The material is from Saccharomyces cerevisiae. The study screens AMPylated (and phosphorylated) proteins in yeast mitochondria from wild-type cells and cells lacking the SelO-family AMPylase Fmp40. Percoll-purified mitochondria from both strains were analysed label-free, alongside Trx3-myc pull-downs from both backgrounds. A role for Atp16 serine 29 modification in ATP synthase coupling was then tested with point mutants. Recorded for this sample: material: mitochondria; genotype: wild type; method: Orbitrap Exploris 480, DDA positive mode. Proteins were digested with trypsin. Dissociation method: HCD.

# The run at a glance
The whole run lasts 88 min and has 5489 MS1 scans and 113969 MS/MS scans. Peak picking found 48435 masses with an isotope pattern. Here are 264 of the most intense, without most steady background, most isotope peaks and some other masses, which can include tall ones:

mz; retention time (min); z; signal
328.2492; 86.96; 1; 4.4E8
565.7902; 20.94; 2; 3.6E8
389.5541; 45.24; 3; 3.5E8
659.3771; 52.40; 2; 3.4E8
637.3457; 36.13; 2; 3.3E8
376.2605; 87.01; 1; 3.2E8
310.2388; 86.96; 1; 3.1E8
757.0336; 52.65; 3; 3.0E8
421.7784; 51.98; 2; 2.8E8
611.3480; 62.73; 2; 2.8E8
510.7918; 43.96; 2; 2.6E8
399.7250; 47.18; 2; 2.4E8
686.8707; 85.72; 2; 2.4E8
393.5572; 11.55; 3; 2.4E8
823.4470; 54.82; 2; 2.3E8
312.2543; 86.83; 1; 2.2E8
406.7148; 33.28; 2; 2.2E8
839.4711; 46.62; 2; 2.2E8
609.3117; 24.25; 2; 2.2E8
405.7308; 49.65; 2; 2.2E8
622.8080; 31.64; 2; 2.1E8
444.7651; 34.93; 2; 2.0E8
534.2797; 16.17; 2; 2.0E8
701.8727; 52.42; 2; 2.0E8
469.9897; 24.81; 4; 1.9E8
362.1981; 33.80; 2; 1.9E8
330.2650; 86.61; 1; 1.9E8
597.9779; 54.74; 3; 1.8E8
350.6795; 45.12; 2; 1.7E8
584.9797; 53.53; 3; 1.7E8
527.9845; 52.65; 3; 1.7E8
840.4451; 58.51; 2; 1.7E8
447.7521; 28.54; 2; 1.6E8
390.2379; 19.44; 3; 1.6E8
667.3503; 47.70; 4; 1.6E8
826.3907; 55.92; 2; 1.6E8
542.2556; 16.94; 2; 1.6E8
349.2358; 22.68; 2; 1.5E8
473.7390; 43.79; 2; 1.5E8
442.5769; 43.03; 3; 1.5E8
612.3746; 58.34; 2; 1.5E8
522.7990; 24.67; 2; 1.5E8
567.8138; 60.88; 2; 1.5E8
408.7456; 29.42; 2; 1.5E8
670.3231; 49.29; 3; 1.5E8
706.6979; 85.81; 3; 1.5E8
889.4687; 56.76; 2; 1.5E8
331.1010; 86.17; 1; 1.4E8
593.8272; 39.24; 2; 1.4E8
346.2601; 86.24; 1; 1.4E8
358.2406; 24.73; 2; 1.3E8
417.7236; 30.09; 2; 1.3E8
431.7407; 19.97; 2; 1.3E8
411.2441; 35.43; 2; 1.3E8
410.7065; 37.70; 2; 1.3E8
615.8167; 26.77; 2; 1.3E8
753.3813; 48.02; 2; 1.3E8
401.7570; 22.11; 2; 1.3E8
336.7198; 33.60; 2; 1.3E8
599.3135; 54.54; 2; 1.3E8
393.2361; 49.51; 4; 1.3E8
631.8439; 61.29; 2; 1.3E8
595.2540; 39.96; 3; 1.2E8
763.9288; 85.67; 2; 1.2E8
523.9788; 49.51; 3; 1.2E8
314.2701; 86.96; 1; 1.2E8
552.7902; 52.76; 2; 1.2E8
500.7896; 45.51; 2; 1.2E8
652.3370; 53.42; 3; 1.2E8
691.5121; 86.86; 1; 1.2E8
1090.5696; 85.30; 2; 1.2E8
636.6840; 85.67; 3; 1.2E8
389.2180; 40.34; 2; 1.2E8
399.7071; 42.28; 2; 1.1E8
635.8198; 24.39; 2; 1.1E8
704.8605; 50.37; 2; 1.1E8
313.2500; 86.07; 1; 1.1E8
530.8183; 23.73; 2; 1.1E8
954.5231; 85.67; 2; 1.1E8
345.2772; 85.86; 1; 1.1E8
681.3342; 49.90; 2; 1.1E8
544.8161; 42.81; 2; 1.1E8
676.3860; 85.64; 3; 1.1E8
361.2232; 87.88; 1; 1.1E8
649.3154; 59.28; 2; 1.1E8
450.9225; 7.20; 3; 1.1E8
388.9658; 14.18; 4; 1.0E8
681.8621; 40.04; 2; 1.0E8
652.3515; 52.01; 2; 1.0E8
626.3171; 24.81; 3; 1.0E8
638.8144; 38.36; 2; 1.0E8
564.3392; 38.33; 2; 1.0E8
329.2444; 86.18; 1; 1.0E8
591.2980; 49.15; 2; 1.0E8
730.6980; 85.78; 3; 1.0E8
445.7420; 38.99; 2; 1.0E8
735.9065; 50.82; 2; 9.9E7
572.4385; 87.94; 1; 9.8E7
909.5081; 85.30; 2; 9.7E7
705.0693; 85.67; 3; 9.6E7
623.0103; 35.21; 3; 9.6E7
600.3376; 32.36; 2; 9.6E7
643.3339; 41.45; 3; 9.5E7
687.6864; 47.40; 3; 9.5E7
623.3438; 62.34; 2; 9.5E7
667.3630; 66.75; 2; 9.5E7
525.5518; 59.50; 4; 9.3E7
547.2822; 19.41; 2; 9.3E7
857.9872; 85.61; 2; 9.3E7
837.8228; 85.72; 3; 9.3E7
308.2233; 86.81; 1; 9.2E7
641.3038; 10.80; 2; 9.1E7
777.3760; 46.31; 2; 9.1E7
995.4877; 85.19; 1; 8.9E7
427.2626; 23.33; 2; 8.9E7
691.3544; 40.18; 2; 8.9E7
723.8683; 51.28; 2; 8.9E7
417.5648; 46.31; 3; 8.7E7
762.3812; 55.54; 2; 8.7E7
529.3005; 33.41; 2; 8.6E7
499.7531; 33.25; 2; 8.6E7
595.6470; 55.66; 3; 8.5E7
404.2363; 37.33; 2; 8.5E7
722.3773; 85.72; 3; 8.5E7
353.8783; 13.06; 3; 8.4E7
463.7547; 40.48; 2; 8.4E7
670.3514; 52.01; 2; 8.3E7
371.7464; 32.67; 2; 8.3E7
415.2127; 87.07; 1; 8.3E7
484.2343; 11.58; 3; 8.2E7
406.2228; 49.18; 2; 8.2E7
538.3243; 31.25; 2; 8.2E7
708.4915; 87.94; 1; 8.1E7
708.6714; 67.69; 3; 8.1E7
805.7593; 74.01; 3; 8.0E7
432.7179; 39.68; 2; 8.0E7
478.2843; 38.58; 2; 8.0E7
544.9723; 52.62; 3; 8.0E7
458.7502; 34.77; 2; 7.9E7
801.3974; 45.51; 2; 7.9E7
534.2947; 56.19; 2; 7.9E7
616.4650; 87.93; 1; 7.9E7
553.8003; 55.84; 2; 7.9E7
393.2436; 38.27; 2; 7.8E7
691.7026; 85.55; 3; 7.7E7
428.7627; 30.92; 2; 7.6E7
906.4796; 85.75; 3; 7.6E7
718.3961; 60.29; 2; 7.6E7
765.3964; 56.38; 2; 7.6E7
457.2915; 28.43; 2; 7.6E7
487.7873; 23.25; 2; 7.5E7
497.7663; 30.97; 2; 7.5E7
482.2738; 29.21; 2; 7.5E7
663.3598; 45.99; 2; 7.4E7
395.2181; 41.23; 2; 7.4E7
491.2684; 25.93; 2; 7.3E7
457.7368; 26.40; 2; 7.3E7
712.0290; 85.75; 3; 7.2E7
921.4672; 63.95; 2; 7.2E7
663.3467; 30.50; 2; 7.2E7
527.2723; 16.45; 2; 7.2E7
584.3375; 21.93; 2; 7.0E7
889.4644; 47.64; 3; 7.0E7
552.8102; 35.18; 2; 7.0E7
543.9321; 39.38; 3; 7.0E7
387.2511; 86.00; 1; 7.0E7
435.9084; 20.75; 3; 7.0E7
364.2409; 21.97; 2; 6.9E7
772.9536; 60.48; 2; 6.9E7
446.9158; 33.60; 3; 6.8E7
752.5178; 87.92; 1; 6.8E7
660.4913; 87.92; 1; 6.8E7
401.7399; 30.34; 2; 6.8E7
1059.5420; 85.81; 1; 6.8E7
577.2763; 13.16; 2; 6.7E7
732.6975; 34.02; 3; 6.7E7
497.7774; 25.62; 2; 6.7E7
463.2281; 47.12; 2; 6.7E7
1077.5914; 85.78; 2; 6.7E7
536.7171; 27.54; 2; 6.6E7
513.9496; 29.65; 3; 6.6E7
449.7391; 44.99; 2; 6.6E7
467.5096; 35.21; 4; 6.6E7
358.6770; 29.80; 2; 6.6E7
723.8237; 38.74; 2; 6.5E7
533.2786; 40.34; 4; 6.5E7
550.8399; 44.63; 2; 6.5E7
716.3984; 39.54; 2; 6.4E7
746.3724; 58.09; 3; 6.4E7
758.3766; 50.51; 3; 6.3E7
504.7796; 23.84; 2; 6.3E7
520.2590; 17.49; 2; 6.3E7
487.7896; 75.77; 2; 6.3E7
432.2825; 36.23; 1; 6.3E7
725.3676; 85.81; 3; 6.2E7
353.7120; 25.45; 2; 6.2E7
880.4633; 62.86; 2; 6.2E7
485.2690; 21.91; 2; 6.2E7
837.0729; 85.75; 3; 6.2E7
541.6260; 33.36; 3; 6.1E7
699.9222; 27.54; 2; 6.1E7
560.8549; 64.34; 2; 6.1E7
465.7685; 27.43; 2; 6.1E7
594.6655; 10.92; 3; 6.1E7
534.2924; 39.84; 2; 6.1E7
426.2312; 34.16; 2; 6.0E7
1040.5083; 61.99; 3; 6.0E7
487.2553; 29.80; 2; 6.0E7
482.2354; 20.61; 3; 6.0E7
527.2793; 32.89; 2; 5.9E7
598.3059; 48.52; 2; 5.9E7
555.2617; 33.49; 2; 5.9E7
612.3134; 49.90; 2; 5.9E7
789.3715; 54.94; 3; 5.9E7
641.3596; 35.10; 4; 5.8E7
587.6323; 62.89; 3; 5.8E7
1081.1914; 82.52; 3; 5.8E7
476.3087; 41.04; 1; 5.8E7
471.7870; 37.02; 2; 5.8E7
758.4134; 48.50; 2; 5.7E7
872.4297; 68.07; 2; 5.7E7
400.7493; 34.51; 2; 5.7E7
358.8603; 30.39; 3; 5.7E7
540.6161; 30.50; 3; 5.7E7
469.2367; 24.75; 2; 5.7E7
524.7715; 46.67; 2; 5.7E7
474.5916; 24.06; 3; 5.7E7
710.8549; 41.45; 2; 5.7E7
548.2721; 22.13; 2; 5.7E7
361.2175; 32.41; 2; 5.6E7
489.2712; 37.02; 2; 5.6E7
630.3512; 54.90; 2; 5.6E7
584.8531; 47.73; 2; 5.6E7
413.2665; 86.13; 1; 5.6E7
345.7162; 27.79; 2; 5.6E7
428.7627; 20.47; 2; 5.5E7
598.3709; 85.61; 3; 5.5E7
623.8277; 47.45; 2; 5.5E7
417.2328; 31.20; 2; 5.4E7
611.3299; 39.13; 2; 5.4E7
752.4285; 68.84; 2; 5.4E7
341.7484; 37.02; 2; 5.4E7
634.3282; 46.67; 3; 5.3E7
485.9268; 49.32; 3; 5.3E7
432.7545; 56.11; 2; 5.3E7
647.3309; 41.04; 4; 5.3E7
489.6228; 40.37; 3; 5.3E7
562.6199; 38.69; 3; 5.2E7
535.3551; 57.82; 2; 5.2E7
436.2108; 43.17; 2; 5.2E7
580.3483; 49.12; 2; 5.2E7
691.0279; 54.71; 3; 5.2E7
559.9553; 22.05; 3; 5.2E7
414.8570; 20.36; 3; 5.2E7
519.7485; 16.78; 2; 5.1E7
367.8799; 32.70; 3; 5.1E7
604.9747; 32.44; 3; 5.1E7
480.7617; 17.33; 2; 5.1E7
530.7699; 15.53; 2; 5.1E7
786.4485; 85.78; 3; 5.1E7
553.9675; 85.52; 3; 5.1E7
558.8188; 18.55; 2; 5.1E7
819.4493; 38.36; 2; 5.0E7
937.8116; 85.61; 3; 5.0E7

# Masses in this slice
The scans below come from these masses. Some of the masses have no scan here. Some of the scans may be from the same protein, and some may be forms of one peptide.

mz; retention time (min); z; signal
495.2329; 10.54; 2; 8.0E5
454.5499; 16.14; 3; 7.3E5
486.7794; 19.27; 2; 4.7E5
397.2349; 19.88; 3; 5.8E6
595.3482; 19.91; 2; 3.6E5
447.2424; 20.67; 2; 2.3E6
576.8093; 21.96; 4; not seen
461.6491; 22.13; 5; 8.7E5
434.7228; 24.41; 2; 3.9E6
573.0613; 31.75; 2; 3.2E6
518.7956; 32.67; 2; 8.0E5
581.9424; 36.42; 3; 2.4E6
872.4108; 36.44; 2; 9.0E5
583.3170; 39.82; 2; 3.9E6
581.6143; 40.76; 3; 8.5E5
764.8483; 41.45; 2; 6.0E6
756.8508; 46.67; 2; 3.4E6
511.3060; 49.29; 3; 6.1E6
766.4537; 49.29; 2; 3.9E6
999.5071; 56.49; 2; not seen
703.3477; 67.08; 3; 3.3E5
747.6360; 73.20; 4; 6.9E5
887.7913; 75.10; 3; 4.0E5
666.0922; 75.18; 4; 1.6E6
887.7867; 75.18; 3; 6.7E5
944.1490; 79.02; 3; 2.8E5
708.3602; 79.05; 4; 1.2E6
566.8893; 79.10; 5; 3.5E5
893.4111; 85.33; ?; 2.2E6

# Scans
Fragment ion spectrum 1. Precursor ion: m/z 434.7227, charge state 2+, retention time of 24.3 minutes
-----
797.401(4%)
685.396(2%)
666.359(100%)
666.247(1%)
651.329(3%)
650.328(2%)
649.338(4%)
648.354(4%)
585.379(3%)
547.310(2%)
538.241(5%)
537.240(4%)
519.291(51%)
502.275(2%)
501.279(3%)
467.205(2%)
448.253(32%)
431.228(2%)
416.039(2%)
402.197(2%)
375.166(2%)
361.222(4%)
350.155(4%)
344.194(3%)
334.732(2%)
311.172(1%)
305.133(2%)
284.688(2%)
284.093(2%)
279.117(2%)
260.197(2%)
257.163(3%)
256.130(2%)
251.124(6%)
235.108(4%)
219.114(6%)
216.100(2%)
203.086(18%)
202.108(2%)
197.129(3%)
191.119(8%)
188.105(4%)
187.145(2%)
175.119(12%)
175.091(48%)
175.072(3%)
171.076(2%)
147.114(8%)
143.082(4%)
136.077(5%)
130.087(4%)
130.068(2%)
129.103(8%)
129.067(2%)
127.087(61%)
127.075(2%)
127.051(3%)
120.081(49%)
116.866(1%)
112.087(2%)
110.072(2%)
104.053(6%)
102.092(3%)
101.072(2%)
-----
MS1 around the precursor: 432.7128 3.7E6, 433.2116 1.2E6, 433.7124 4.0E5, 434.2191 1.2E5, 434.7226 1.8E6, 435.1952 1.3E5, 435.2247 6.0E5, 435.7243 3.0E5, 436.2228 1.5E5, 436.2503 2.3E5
Proposed sequence: AMFASSVR
Estimated confidence: 99%
Assigned peaks: 104.05 -> immonium M, 112.09 -> immonium R-NH3, 120.08 -> immonium F, 175.07 -> internal SS, 175.09 -> a2, 175.12 -> y1, 191.12 -> internal FA-CO, 203.09 -> b2, 219.11 -> internal FA, 251.12 -> internal MF-CO, 257.16 -> y2-NH3, 279.12 -> internal MF, 344.19 -> y3-NH3, 350.16 -> b3, 361.22 -> y3, 431.23 -> y4-NH3, 448.25 -> y4, 501.28 -> y5-H2O, 519.29 -> y5, 648.35 -> y6-H2O, 649.34 -> y6-NH3, 666.36 -> y6, 797.40 -> y7

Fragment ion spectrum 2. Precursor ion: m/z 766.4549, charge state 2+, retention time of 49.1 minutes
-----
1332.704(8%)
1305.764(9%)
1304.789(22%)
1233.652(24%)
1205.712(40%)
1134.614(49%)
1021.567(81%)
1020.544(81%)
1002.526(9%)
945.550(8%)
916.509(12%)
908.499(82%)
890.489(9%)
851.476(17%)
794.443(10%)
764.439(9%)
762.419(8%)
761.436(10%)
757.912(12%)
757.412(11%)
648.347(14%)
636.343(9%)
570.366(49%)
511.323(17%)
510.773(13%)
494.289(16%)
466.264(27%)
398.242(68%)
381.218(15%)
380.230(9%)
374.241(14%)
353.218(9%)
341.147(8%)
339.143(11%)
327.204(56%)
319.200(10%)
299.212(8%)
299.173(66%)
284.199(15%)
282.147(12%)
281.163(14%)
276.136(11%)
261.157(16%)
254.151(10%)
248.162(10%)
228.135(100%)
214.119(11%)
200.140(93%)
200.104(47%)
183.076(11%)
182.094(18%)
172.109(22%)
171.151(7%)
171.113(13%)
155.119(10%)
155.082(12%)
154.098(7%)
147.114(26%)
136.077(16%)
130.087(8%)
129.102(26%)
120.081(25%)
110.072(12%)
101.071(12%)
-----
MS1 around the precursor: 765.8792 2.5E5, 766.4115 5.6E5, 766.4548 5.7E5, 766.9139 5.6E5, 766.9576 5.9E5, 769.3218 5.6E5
Proposed sequence: NIVALIGSGHPVLNK
Estimated confidence: 99%
Assigned peaks: 110.07 -> immonium H, 129.10 -> y1-H2O, 130.09 -> y1-NH3, 147.11 -> y1, 171.11 -> internal VA, 200.14 -> a2, 228.14 -> b2, 261.16 -> y2, 284.20 -> internal IVA, 299.21 -> a3, 327.20 -> b3, 339.14 -> internal GSGH, 374.24 -> y3, 380.23 -> b4-H2O, 381.22 -> b4-NH3, 398.24 -> b4, 511.32 -> b5, 570.37 -> y5, 764.44 -> y7, 851.48 -> y8, 890.49 -> y9-H2O, 908.50 -> y9, 1205.71 -> y12, 1304.79 -> y13

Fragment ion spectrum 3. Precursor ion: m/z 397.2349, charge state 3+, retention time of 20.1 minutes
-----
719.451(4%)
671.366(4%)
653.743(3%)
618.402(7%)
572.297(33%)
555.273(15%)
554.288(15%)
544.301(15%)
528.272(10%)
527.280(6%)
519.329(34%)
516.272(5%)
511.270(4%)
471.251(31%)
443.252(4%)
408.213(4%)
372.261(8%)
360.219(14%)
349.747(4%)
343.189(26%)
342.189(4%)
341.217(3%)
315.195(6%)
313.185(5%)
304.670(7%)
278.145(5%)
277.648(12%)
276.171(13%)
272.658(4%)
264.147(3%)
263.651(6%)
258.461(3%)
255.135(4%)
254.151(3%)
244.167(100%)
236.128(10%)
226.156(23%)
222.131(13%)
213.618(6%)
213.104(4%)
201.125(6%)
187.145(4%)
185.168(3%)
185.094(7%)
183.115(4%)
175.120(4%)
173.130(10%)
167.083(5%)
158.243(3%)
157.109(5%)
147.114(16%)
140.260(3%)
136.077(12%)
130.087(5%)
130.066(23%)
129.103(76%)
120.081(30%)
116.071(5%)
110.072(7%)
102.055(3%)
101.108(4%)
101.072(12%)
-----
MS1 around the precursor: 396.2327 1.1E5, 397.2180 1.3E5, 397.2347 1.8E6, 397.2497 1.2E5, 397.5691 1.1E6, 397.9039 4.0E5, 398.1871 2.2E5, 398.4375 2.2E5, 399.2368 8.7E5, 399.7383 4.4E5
Proposed sequence: RWQTVFKPK
Estimated confidence: 99%
Assigned peaks: 101.07 -> immonium Q, 101.11 -> immonium K, 120.08 -> immonium F, 129.10 -> y1-H2O, 130.09 -> y1-NH3, 147.11 -> y1, 173.13 -> internal TV-CO, 183.12 -> internal TV-H2O, 201.13 -> internal TV, 226.16 -> y2-H2O, 236.13 -> b3 2+, 244.17 -> y2, 276.17 -> internal FK, 277.65 -> b4-H2O 2+, 315.20 -> a2, 343.19 -> b2, 372.26 -> y3, 443.25 -> a3, 471.25 -> b3, 519.33 -> y4, 544.30 -> a4, 554.29 -> b4-H2O, 555.27 -> b4-NH3, 572.30 -> b4, 618.40 -> y5, 671.37 -> b5, 719.45 -> y6

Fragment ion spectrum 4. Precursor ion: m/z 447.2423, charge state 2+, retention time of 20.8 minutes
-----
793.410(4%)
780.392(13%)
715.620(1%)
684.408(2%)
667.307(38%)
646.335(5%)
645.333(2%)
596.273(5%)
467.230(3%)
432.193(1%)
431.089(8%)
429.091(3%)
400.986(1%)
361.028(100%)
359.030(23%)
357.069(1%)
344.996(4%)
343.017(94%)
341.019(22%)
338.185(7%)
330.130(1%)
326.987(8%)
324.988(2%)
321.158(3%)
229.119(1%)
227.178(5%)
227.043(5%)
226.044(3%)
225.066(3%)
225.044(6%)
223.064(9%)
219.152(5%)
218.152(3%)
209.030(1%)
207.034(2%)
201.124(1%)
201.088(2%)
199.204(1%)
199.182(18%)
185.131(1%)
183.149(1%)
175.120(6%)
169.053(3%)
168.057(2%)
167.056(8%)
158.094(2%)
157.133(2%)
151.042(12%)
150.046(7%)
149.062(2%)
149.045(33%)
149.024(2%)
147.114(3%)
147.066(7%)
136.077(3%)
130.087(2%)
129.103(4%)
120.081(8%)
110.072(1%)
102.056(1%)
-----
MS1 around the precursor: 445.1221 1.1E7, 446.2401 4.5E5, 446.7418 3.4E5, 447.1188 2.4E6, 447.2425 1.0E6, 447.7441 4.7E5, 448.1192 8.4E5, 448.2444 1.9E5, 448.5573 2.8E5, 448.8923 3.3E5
Proposed sequence: ILAEEYR
Estimated confidence: 99%
Assigned peaks: 102.06 -> immonium E, 136.08 -> immonium Y, 158.09 -> y1-NH3, 175.12 -> y1, 199.18 -> a2, 227.18 -> b2, 321.16 -> y2-NH3, 338.19 -> y2, 467.23 -> y3, 596.27 -> y4, 667.31 -> y5, 780.39 -> y6

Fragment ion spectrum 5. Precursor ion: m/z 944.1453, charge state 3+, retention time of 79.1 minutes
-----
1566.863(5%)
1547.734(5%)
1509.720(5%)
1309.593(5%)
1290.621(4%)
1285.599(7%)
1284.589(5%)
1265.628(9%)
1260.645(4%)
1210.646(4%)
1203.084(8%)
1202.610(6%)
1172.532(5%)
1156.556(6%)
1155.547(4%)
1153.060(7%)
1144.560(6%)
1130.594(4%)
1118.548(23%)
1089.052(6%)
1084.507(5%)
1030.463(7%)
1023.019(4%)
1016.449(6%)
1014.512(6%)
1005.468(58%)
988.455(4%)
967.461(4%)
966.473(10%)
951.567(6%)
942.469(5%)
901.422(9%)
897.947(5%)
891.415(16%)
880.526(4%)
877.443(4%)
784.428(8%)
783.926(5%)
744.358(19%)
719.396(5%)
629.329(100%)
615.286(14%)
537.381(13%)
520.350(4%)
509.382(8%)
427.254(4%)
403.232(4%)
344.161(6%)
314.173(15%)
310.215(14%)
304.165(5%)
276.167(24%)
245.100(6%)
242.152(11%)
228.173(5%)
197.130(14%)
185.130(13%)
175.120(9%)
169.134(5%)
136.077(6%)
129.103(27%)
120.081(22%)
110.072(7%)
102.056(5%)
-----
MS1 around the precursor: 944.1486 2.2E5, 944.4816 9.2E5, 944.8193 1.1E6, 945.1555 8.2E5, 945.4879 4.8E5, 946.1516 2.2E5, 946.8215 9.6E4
Proposed sequence: LAEIVEMIHTASLLHDDVIDHSDTR
Estimated confidence: 99%
Assigned peaks: 102.06 -> immonium E, 110.07 -> immonium H, 175.12 -> y1, 185.13 -> b2, 276.17 -> y2, 314.17 -> b3, 427.25 -> b4, 615.29 -> y5, 897.95 -> y16 2+, 942.47 -> y8, 966.47 -> y17 2+, 1014.51 -> y18-NH3 2+, 1023.02 -> y18 2+, 1144.56 -> y20-NH3 2+, 1153.06 -> y20 2+, 1172.53 -> y10, 1202.61 -> y21 2+, 1309.59 -> y11
Apparently also in the isolation window: KVPVLPM(+15.99)VAGGSGLDEFINFDPEVER [z=3] - 228.17 -> b2, 304.17 -> y2, 403.23 -> y3, 537.38 -> b5, 629.33 -> y5, 744.36 -> y6, 1005.47 -> y8, 1265.63 -> y10

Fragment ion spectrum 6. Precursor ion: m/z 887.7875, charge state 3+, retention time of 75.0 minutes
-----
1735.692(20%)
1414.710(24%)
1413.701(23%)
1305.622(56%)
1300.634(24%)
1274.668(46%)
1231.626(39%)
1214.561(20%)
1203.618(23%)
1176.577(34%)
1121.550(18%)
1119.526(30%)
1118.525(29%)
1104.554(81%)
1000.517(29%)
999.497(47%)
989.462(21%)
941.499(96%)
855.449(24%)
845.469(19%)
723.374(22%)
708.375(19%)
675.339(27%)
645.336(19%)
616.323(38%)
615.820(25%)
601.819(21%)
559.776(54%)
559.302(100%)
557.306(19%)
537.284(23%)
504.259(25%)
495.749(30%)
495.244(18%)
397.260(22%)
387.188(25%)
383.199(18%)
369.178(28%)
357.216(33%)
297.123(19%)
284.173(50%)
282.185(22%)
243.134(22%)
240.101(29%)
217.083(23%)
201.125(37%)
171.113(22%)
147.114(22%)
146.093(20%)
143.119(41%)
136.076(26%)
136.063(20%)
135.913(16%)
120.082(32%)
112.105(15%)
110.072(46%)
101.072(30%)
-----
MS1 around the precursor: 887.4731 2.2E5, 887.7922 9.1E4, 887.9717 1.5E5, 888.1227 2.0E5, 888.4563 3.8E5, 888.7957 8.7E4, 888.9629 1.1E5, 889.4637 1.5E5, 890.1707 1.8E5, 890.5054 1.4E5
Proposed sequence: QQGLQLSHDQIIETAFEYYIHK
Estimated confidence: 90%
Assigned peaks: 101.07 -> a1, 110.07 -> immonium H, 120.08 -> immonium F, 136.08 -> immonium Y, 147.11 -> y1, 240.10 -> b2-NH3, 284.17 -> y2, 297.12 -> b3-NH3, 397.26 -> y3, 495.24 -> b9-H2O 2+, 504.26 -> b9 2+, 537.28 -> b5-H2O, 559.78 -> b10-NH3 2+, 615.82 -> b11-H2O 2+, 616.32 -> b11-NH3 2+, 723.37 -> y5, 989.46 -> b9-H2O, 999.50 -> y7, 1118.53 -> b10-NH3, 1119.53 -> b10-NH3 13C, 1231.63 -> b11-NH3, 1300.63 -> y10, 1413.70 -> y11, 1414.71 -> y11 13C

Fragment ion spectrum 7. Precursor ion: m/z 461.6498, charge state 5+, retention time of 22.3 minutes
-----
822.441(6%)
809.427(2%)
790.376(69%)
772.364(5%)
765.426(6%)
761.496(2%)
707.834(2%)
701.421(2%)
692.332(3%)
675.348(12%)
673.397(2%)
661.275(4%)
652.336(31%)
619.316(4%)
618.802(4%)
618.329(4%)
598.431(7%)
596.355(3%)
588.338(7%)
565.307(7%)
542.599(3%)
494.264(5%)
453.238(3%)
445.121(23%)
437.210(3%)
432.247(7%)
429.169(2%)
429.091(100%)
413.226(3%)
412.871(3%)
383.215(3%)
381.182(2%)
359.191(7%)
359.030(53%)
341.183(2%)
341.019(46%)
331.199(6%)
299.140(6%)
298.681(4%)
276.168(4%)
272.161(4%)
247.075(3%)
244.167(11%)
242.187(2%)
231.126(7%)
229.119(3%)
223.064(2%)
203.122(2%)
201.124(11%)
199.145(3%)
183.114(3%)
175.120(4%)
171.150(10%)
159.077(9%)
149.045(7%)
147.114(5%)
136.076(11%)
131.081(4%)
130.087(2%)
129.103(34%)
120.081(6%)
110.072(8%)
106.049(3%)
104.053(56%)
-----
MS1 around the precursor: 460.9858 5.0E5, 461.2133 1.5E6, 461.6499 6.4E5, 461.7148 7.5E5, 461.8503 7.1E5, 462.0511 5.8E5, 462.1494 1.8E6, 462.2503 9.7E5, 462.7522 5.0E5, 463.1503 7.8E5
Proposed sequence: IKHPSYTLKPGDM(+15.99)FSVKPDK
Estimated confidence: 90%
Assigned peaks: 104.05 -> immonium M, 110.07 -> immonium H, 120.08 -> immonium F, 129.10 -> y1-H2O, 130.09 -> y1-NH3, 136.08 -> immonium Y, 147.11 -> y1, 242.19 -> b2, 341.18 -> y3-H2O, 359.19 -> y3, 412.87 -> y11 3+, 618.80 -> y11 2+, 673.40 -> y6, 809.43 -> b7-H2O

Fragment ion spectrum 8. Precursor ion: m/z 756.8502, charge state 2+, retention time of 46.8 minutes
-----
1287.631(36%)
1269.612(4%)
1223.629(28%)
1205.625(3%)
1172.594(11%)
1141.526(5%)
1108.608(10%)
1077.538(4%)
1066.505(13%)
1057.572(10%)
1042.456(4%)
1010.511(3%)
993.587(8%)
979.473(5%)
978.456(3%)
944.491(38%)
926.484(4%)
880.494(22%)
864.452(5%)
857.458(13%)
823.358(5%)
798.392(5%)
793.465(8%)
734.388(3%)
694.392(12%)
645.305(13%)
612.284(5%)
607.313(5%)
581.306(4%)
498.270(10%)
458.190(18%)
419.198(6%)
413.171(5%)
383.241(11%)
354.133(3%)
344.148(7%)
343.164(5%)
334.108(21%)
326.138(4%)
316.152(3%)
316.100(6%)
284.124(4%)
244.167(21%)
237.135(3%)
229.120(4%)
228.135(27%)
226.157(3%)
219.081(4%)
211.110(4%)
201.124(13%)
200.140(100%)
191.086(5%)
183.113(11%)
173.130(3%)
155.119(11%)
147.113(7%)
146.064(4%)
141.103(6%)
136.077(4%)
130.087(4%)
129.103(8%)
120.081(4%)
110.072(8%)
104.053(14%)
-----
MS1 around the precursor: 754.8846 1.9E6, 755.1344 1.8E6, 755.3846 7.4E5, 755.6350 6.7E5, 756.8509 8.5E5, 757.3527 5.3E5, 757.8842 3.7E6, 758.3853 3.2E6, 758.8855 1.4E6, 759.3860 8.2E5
Proposed sequence: MSDISDGSLTFDPK
Estimated confidence: 99%
Assigned peaks: 104.05 -> immonium M, 120.08 -> immonium F, 129.10 -> y1-H2O, 130.09 -> y1-NH3, 147.11 -> y1, 191.09 -> a2, 219.08 -> b2, 226.16 -> y2-H2O, 244.17 -> y2, 316.10 -> b3-H2O, 334.11 -> b3, 607.31 -> y5, 864.45 -> y8, 979.47 -> y9, 1066.51 -> y10

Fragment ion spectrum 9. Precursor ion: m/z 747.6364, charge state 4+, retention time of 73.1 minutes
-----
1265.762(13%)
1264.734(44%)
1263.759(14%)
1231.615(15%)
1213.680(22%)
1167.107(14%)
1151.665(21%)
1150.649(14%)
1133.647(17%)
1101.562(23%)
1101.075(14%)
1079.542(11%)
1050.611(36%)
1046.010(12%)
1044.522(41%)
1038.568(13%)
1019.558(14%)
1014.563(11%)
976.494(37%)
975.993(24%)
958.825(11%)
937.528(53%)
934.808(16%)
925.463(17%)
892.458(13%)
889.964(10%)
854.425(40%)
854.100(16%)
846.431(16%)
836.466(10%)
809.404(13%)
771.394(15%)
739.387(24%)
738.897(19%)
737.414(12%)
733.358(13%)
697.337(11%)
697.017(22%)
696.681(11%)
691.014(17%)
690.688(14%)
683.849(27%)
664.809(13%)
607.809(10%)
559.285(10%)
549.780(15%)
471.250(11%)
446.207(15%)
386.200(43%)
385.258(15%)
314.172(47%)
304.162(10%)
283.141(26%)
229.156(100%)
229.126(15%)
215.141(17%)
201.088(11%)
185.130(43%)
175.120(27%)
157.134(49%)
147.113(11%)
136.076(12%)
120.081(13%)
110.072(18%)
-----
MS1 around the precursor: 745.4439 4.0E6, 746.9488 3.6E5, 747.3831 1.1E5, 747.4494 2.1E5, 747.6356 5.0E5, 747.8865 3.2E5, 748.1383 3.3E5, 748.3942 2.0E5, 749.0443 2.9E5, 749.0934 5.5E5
Proposed sequence: LAEIVEMIHTASLLHDDVIDHSDTRR isolated at M+1
Estimated confidence: 90%
Assigned peaks: 110.07 -> immonium H, 157.13 -> a2, 175.12 -> y1, 185.13 -> b2, 314.17 -> b3, 386.20 -> y6 2+, 471.25 -> internal EIVE, 549.78 -> y9 2+, 664.81 -> y11 2+, 696.68 -> y18 3+, 697.02 -> y18 3+ 13C, 733.36 -> y12 2+, 739.39 -> b20 3+, 771.39 -> y6, 846.43 -> y14 2+, 854.10 -> y22 3+, 889.96 -> y15 2+, 925.46 -> y16 2+, 934.81 -> y24 3+, 975.99 -> y17 2+, 976.49 -> y17 2+ 13C, 1044.52 -> y18 2+, 1101.08 -> y19 2+

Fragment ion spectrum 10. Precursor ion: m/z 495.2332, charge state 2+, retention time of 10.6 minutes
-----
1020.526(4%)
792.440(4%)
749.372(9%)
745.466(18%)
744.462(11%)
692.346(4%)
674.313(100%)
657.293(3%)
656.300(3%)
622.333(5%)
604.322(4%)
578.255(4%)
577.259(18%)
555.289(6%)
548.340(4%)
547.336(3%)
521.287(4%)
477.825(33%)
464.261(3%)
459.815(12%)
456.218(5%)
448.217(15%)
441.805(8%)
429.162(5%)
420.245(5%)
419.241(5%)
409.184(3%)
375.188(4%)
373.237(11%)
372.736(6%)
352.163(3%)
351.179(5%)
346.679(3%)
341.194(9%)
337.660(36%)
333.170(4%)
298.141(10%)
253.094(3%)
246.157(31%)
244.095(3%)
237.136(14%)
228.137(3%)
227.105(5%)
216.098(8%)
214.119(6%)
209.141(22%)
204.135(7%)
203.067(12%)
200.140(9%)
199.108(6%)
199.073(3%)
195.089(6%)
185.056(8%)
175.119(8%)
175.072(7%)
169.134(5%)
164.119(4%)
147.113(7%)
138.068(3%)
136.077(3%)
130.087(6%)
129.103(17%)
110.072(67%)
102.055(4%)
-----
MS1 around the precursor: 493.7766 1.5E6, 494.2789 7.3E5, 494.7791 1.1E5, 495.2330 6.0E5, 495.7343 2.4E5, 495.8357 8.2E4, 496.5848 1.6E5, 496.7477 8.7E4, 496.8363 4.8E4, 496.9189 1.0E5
Proposed sequence: DSLPESDAR
Estimated confidence: 99%
Assigned peaks: 102.06 -> immonium E, 175.07 -> a2, 175.12 -> y1, 185.06 -> b2-H2O, 203.07 -> b2, 216.10 -> y4-NH3 2+, 246.16 -> y2, 298.14 -> b3-H2O, 337.66 -> y6 2+, 429.16 -> internal PESD, 448.22 -> y4, 577.26 -> y5, 656.30 -> y6-H2O, 657.29 -> y6-NH3, 674.31 -> y6

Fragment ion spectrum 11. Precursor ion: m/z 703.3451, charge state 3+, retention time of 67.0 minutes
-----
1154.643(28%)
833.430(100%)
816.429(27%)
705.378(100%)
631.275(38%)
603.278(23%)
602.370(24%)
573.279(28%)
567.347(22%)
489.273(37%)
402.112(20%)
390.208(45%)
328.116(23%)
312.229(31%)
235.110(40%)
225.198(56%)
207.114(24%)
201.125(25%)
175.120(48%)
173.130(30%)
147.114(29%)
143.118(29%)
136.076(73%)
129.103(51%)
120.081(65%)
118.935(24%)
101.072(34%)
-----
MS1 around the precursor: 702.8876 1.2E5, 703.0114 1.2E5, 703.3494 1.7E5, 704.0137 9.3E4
Proposed sequence: none found

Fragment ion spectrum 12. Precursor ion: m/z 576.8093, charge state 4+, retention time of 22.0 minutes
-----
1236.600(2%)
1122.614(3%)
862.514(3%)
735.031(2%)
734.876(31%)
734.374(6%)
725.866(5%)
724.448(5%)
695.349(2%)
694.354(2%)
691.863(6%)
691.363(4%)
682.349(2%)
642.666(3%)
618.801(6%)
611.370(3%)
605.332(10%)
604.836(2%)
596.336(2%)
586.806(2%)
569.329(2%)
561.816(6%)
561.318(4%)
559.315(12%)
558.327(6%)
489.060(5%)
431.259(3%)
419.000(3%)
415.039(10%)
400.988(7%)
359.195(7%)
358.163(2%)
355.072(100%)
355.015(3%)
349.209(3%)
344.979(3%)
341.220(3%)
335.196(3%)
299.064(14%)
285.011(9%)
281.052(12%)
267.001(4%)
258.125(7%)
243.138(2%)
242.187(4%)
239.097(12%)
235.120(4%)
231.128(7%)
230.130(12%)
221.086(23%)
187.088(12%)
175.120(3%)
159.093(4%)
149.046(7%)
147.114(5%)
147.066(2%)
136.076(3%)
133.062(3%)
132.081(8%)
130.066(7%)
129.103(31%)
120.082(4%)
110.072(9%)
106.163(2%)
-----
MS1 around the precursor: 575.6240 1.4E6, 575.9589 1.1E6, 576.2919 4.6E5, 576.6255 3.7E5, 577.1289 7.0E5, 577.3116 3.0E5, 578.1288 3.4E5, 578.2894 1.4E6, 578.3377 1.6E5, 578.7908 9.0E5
Same neutral mass as scan 7, in a different charge state and at about the same time. The peaks in common include that scan's b2, y1, y3 and y11 2+.
Proposed sequence: IKHPSYTLKPGDM(+15.99)FSVKPDK
Estimated confidence: 90%
Assigned peaks: 110.07 -> immonium H, 120.08 -> immonium F, 129.10 -> y1-H2O, 136.08 -> immonium Y, 147.11 -> y1, 242.19 -> b2, 359.20 -> y3, 569.33 -> y5-NH3, 586.81 -> y11-CH4SO 2+, 618.80 -> y11 2+, 642.67 -> y17 3+, 734.37 -> b13-NH3 2+, 1236.60 -> y11

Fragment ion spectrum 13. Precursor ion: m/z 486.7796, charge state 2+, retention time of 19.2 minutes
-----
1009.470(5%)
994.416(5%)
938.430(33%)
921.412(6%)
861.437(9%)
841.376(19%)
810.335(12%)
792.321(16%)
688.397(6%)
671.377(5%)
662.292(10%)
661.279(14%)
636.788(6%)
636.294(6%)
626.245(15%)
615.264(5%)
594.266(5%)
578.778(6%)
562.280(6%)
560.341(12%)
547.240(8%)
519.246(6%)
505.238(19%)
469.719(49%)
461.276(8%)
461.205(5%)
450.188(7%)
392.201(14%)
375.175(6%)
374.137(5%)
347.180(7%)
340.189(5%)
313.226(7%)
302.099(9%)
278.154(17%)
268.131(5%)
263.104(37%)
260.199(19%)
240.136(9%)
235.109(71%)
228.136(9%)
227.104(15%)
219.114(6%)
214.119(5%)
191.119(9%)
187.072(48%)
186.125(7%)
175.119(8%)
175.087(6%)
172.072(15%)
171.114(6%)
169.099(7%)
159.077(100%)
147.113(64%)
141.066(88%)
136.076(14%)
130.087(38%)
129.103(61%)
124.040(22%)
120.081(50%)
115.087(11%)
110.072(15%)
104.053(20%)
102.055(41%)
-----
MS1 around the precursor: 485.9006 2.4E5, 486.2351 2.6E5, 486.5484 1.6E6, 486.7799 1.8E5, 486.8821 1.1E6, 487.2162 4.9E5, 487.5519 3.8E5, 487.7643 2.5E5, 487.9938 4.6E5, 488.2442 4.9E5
Proposed sequence: GNLQVSNIK
Estimated confidence: 90%
Assigned peaks: 129.10 -> y1-H2O, 130.09 -> y1-NH3, 147.11 -> y1, 172.07 -> b2, 260.20 -> y2, 268.13 -> b3-NH3, 461.28 -> y4, 560.34 -> y5, 671.38 -> y6-NH3, 688.40 -> y6

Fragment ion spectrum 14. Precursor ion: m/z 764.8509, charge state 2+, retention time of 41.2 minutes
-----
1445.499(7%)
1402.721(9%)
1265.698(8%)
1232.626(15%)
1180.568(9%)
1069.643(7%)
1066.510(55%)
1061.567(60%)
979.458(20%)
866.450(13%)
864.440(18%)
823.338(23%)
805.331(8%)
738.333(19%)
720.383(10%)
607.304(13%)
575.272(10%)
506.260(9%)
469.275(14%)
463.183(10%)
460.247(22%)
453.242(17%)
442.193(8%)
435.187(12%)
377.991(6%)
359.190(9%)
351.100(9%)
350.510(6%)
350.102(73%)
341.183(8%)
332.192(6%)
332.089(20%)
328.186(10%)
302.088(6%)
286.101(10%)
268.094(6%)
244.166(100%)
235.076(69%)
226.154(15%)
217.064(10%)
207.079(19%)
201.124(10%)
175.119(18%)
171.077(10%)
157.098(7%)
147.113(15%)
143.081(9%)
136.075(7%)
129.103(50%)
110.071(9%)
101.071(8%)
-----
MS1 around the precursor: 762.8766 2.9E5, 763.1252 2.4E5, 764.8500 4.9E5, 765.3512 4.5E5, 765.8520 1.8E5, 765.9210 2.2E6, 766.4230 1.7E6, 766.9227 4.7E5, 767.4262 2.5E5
Against scan 8, the neutral mass is about 16.00 Da heavier. Shared peaks include scan 8's y1, y2, y5, y8, y9 and y10. Shifted by that mass: that scan's b2 to 235.08, b3 to 350.10.
Proposed sequence: M(+15.99)SDISDGSLTFDPK
Estimated confidence: 99%
Assigned peaks: 129.10 -> y1-H2O, 147.11 -> y1, 171.08 -> b2-CH4SO, 201.12 -> internal IS, 207.08 -> a2, 217.06 -> b2-H2O, 226.15 -> y2-H2O, 235.08 -> b2, 244.17 -> y2, 286.10 -> b3-CH4SO, 332.09 -> b3-H2O, 341.18 -> y3-H2O, 350.10 -> b3, 359.19 -> y3, 435.19 -> a4, 463.18 -> b4, 506.26 -> y4, 607.30 -> y5, 720.38 -> y6, 864.44 -> y8, 979.46 -> y9, 1066.51 -> y10

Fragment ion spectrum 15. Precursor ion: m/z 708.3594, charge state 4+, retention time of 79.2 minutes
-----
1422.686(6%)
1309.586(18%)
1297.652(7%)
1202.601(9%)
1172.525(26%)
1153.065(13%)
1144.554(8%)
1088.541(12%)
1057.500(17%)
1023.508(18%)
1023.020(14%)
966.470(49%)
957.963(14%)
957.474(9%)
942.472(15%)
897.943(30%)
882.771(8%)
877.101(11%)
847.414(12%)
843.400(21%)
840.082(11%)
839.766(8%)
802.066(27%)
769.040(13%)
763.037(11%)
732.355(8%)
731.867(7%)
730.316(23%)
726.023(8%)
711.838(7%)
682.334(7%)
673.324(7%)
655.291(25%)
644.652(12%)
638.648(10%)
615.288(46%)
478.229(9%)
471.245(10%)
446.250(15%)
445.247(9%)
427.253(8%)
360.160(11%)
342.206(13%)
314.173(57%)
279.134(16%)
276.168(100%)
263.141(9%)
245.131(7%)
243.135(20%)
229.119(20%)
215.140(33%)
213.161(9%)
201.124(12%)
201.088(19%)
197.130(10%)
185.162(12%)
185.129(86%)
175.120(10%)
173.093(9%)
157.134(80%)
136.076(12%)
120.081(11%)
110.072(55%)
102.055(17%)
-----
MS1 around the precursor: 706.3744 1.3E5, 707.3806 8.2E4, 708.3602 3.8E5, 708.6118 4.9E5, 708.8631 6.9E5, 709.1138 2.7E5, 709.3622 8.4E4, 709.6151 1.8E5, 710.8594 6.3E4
The same neutral mass as scan 5, at another charge and at about the same time. Shared peaks include scan 5's y8, y10, y11, y16 2+, y17 2+, y18 2+, y20 2+ and y21 2+.
Proposed sequence: LAEIVEMIHTASLLHDDVIDHSDTR
Estimated confidence: 99%
Assigned peaks: 102.06 -> immonium E, 110.07 -> immonium H, 157.13 -> a2, 173.09 -> internal TA, 175.12 -> y1, 185.13 -> b2, 201.09 -> internal AE, 201.12 -> internal SL, 213.16 -> internal IV, 215.14 -> internal EI-CO, 229.12 -> internal VE, 243.14 -> internal EI, 245.13 -> internal MI, 276.17 -> y2, 314.17 -> b3, 342.21 -> internal EIV, 360.16 -> internal VEM, 427.25 -> b4, 471.25 -> internal EIVE, 478.23 -> y4, 615.29 -> y5, 644.65 -> y17 3+, 655.29 -> y11 2+, 682.33 -> y18 3+, 711.84 -> y12 2+, 726.02 -> y19 3+, 730.32 -> y6, 769.04 -> y20 3+, 802.07 -> y21 3+, 839.77 -> y22 3+, 843.40 -> y7, 847.41 -> y15 2+, 882.77 -> y23 3+, 897.94 -> y16 2+, 942.47 -> y8, 957.47 -> y17-H2O 2+, 957.96 -> y17-NH3 2+, 966.47 -> y17 2+, 1023.02 -> y18 2+, 1057.50 -> y9, 1088.54 -> y19 2+, 1144.55 -> y20-NH3 2+, 1153.07 -> y20 2+, 1172.53 -> y10, 1202.60 -> y21 2+, 1309.59 -> y11, 1422.69 -> y12

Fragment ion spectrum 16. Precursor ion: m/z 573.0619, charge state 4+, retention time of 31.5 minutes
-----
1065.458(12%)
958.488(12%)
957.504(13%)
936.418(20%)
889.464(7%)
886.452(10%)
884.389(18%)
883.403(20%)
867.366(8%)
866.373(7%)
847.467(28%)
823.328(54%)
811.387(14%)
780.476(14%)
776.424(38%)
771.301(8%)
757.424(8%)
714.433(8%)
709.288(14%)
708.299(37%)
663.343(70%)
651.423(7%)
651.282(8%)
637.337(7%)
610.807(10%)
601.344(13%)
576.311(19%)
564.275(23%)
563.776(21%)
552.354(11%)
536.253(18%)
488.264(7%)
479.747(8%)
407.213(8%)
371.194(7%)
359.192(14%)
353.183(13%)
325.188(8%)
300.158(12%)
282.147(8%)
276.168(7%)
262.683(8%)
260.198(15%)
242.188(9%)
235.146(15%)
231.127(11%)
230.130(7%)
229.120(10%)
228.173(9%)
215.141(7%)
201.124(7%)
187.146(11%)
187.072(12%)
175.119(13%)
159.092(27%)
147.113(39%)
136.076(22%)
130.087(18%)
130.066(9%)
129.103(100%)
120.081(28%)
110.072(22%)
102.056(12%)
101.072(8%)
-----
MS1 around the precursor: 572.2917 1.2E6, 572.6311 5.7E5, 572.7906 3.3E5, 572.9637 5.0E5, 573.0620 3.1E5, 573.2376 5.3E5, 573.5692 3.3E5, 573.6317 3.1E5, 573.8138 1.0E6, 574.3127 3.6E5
Proposed sequence: DLFTSIVDDKHFVNDGILIK
Estimated confidence: 75%
Assigned peaks: 110.07 -> immonium H, 120.08 -> immonium F, 129.10 -> y1-H2O, 130.09 -> y1-NH3, 147.11 -> y1, 187.15 -> y3 2+, 201.12 -> a2, 229.12 -> b2, 242.19 -> y2-H2O, 260.20 -> y2, 564.28 -> b5, 776.42 -> b7

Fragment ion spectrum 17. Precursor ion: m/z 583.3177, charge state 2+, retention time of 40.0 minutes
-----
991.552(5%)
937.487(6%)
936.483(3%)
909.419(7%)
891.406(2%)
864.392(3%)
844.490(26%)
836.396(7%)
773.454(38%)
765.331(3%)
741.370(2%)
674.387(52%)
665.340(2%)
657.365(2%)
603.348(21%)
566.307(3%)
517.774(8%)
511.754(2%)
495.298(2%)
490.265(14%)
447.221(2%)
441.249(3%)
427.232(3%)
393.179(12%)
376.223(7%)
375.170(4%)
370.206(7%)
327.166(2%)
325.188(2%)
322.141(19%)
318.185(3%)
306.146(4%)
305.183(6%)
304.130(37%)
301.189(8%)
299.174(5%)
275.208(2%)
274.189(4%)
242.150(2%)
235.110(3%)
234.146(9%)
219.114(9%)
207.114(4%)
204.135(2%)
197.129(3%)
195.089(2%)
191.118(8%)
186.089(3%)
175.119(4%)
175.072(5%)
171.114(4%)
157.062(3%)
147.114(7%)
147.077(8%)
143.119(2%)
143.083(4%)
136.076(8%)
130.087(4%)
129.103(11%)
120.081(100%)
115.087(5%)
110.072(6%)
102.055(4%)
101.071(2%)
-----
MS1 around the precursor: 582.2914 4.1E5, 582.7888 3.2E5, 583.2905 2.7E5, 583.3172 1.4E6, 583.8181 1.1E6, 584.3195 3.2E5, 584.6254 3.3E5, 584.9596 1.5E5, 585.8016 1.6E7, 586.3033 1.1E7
Proposed sequence: SSFAVALNAASK
Estimated confidence: 99%
Assigned peaks: 115.09 -> internal AA-CO, 120.08 -> immonium F, 129.10 -> y1-H2O, 130.09 -> y1-NH3, 143.08 -> internal AA, 143.12 -> internal AV-CO, 147.08 -> a2, 147.11 -> y1, 157.06 -> b2-H2O, 171.11 -> internal AV, 175.07 -> b2, 186.09 -> internal NA, 191.12 -> internal FA-CO, 207.11 -> internal SF-CO, 219.11 -> internal FA, 234.15 -> y2, 235.11 -> internal SF, 242.15 -> internal AVA, 299.17 -> internal ALN, 304.13 -> b3-H2O, 305.18 -> y3, 306.15 -> internal SFA, 318.19 -> internal FAV, 322.14 -> b3, 375.17 -> b4-H2O, 376.22 -> y4, 393.18 -> b4, 490.27 -> y5, 603.35 -> y6, 657.37 -> y7-NH3, 674.39 -> y7, 773.45 -> y8, 844.49 -> y9, 991.55 -> y10

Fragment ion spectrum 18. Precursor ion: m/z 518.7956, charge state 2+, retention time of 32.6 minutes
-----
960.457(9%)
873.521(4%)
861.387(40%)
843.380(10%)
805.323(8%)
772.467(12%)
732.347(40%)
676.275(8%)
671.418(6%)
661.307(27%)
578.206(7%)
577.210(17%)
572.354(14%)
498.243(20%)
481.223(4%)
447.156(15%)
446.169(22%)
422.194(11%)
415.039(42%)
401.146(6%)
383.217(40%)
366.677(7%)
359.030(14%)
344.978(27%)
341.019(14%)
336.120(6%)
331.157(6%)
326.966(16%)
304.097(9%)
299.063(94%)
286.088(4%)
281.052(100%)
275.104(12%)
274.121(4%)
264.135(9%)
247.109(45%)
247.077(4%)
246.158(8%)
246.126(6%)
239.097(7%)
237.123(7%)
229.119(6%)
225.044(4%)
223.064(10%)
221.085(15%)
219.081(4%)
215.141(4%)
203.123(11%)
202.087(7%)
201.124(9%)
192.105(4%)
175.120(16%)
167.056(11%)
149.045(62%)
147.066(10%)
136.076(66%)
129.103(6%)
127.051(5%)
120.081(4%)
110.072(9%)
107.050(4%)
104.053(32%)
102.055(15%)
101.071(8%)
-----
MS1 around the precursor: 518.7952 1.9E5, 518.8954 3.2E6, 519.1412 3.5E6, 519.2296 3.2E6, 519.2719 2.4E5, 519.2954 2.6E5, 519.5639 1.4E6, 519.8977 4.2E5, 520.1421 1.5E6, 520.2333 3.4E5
Proposed sequence: YTTVGLINR
Estimated confidence: 99%
Assigned peaks: 136.08 -> immonium Y, 175.12 -> y1, 237.12 -> a2, 247.11 -> b2-H2O, 572.35 -> y5, 671.42 -> y6, 772.47 -> y7, 873.52 -> y8
Apparently also in the isolation window: QYGDMVEAYDHAR [z=3] - 246.16 -> y2, 383.22 -> y3, 498.24 -> y4, 661.31 -> y5, 732.35 -> y6, 861.39 -> y7, 960.46 -> y8

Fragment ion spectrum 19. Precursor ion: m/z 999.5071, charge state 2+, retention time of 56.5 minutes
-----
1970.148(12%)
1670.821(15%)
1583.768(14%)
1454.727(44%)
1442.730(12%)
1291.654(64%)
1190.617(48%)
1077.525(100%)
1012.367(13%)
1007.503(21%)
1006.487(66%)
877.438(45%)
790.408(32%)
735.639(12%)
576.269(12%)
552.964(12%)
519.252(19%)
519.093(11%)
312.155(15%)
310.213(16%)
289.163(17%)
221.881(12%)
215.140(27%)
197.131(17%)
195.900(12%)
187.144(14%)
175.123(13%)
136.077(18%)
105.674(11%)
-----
Proposed sequence: ITLSEYTLAESGTITENR
Estimated confidence: 99%
Assigned peaks: 136.08 -> immonium Y, 175.12 -> y1, 187.14 -> a2, 197.13 -> b2-H2O, 215.14 -> b2, 289.16 -> y2, 310.21 -> b3-H2O, 519.25 -> y4, 790.41 -> y7, 877.44 -> y8, 1006.49 -> y9, 1077.53 -> y10, 1190.62 -> y11, 1291.65 -> y12, 1454.73 -> y13, 1583.77 -> y14

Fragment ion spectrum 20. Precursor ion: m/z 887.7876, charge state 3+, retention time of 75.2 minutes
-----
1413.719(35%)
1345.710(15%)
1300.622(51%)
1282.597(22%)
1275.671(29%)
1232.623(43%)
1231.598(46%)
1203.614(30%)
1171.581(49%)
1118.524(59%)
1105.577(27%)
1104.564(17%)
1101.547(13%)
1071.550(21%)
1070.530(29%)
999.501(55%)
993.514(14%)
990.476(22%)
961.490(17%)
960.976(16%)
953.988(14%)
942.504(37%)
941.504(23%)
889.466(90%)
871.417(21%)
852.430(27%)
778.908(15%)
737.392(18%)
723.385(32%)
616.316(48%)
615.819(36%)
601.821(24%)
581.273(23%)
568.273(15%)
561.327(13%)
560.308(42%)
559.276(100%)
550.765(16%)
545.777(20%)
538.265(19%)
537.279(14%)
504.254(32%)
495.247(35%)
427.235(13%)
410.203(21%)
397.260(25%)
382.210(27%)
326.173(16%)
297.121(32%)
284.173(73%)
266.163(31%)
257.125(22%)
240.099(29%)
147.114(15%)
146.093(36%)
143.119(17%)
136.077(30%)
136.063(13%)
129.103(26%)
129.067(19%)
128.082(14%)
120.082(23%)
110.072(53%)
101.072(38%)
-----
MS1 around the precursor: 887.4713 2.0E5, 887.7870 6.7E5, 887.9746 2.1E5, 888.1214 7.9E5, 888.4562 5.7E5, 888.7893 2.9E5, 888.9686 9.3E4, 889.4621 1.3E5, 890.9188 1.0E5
The same precursor as scan 6 and at about the same time. The peaks in common include that scan's b9 2+, y1, y2, y3, y5, y7, y10 and y11.
Proposed sequence: QQGLQLSHDQIIETAFEYYIHK
Estimated confidence: 99%
Assigned peaks: 101.07 -> a1, 110.07 -> immonium H, 120.08 -> immonium F, 129.10 -> y1-H2O, 136.08 -> immonium Y, 147.11 -> y1, 240.10 -> b2-NH3, 257.13 -> b2, 266.16 -> y2-H2O, 284.17 -> y2, 297.12 -> b3-NH3, 397.26 -> y3, 410.20 -> b4-NH3, 427.24 -> b4, 495.25 -> b9-H2O 2+, 504.25 -> b9 2+, 537.28 -> b5-H2O, 538.27 -> b5-NH3, 559.28 -> b10-H2O 2+, 568.27 -> b10 2+, 615.82 -> b11-H2O 2+, 616.32 -> b11-NH3 2+, 723.39 -> y5, 737.39 -> b7-H2O, 852.43 -> y6, 953.99 -> y15 2+, 960.98 -> b17-H2O 2+, 961.49 -> b17-NH3 2+, 990.48 -> b9-NH3, 999.50 -> y7, 1070.53 -> y8, 1118.52 -> b10-NH3, 1171.58 -> y9, 1231.60 -> b11-NH3, 1282.60 -> y10-H2O, 1300.62 -> y10, 1413.72 -> y11

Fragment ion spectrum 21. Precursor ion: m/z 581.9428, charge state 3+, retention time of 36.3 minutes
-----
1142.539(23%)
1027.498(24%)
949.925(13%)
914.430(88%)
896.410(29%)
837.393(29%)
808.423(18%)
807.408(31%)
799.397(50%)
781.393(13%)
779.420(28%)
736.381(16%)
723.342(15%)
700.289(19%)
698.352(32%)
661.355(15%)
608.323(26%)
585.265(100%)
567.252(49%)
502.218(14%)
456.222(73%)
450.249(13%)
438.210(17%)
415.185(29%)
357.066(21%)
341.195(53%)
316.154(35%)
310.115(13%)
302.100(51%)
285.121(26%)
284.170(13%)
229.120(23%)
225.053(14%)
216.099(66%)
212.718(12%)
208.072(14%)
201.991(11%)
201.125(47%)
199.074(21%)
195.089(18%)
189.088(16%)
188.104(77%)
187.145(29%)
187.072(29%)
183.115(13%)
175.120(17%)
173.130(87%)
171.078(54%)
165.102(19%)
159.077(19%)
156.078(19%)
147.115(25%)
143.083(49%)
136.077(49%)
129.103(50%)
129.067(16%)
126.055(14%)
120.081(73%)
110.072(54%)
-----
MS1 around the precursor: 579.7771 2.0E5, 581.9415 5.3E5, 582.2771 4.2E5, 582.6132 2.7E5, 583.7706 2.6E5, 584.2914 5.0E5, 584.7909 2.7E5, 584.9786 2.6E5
Proposed sequence: NTSIDADIDTIEN(+0.98)GHK
Estimated confidence: 99%
Assigned peaks: 110.07 -> immonium H, 129.10 -> y1-H2O, 147.12 -> y1, 159.08 -> internal DA-CO, 171.08 -> internal TS-H2O, 173.13 -> internal SI-CO, 183.12 -> internal SI-H2O, 187.07 -> internal DA, 188.10 -> a2, 189.09 -> internal TS, 195.09 -> internal GH, 199.07 -> b2-NH3, 201.13 -> internal SI, 216.10 -> b2, 229.12 -> internal ID, 284.17 -> y2, 285.12 -> b3-H2O, 302.10 -> internal DAD, 310.12 -> internal N(+0.98)GH, 316.15 -> internal SID, 341.20 -> y3, 415.19 -> internal IDAD, 438.21 -> y4-H2O, 456.22 -> y4, 567.25 -> y5-H2O, 585.27 -> y5, 698.35 -> y6, 700.29 -> b7-NH3, 781.39 -> y7-H2O, 799.40 -> y7, 896.41 -> y8-H2O, 914.43 -> y8, 1027.50 -> y9, 1142.54 -> y10

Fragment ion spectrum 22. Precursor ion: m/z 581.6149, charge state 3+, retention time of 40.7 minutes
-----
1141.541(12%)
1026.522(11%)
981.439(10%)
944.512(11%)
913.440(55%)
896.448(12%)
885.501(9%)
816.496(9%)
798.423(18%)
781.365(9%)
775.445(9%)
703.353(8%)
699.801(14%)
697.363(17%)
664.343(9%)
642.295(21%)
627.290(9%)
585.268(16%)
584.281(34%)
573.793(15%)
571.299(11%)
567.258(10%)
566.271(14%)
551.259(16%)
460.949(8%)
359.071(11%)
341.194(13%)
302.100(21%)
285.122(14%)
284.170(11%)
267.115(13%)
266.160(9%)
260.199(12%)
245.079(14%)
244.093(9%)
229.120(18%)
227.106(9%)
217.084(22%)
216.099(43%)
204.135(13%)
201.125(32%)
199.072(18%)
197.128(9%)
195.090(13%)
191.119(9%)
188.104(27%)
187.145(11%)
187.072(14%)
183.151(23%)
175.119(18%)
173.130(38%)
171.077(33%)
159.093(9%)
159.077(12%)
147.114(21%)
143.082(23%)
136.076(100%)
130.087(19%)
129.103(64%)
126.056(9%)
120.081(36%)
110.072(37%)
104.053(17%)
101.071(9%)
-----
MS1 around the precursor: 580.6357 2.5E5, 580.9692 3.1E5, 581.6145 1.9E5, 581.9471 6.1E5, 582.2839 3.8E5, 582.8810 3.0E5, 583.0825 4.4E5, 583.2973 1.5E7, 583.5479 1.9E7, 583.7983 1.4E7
Relative to scan 21, this peptide measures about 0.98 Da lighter. Shared peaks include scan 21's b2, y1, y2 and y3. Shifted by that mass: that scan's y5 to 584.28, y6 to 697.36, y7 to 798.42, y8 to 913.44, y9 to 1026.52.
Proposed sequence: NTSIDADIDTIENGHK
Estimated confidence: 99%
Assigned peaks: 110.07 -> immonium H, 129.10 -> y1-H2O, 130.09 -> y1-NH3, 147.11 -> y1, 188.10 -> a2, 199.07 -> b2-NH3, 216.10 -> b2, 266.16 -> y2-H2O, 284.17 -> y2, 285.12 -> b3-H2O, 302.10 -> internal DAD, 341.19 -> y3, 566.27 -> y5-H2O, 567.26 -> y5-NH3, 584.28 -> y5, 697.36 -> y6, 798.42 -> y7, 913.44 -> y8, 1026.52 -> y9, 1141.54 -> y10

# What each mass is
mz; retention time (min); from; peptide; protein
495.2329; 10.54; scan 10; DSLPESDAR; COQ1
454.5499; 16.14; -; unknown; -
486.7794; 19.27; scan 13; GNLQVSNIK; UBP16
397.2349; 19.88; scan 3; RWQTVFKPK; NAM9
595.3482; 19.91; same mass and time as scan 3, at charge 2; RWQTVFKPK; NAM9
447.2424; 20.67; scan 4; ILAEEYR; COQ1
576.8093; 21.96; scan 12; IKHPSYTLKPGDM(+15.99)FSVKPDK; NAM9
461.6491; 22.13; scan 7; IKHPSYTLKPGDM(+15.99)FSVKPDK; NAM9
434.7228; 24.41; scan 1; AMFASSVR; NAM9
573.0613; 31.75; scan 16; DLFTSIVDDKHFVNDGILIK (uncertain); -
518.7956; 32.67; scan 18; YTTVGLINR; UBP16
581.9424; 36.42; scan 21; NTSIDADIDTIEN(+0.98)GHK; COQ1
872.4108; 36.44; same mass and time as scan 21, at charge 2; NTSIDADIDTIEN(+0.98)GHK; COQ1
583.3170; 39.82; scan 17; SSFAVALNAASK; COQ1
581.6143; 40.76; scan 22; NTSIDADIDTIENGHK; COQ1
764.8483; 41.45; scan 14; M(+15.99)SDISDGSLTFDPK; NAM9
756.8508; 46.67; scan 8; MSDISDGSLTFDPK; NAM9
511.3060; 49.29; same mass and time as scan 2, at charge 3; NIVALIGSGHPVLNK; COQ1
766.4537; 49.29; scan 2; NIVALIGSGHPVLNK; COQ1
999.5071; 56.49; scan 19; ITLSEYTLAESGTITENR; UBP16
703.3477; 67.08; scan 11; unknown; -
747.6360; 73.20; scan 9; LAEIVEMIHTASLLHDDVIDHSDTRR isolated at M+1; COQ1
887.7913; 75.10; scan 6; QQGLQLSHDQIIETAFEYYIHK; COQ1
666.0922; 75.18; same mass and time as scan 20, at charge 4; QQGLQLSHDQIIETAFEYYIHK; COQ1
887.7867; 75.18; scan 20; QQGLQLSHDQIIETAFEYYIHK; COQ1
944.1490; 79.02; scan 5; LAEIVEMIHTASLLHDDVIDHSDTR; COQ1
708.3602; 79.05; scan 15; LAEIVEMIHTASLLHDDVIDHSDTR; COQ1
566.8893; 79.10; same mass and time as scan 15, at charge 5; LAEIVEMIHTASLLHDDVIDHSDTR; COQ1
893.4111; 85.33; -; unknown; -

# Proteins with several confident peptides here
- Scans 1, 3, 7, 8, 12 and 14: 4 peptides of Small ribosomal subunit protein uS4m (NAM9, P27929). These scans cover residues 64-72, 112-119, 137-156 and 362-375 of its 486 residues.
- Scans 2, 4, 5, 6, 9, 10, 15, 17, 20, 21 and 22: 8 peptides of Hexaprenyl pyrophosphate synthase, mitochondrial (COQ1, P18900). These scans cover residues 23-34, 59-73, 178-203, 261-276, 298-319, 435-441 and 450-458 of its 473 residues.
- Scans 13, 18 and 19: 3 peptides of Ubiquitin carboxyl-terminal hydrolase 16 (UBP16, Q02863). These scans cover residues 50-58, 319-327 and 370-387 of its 499 residues.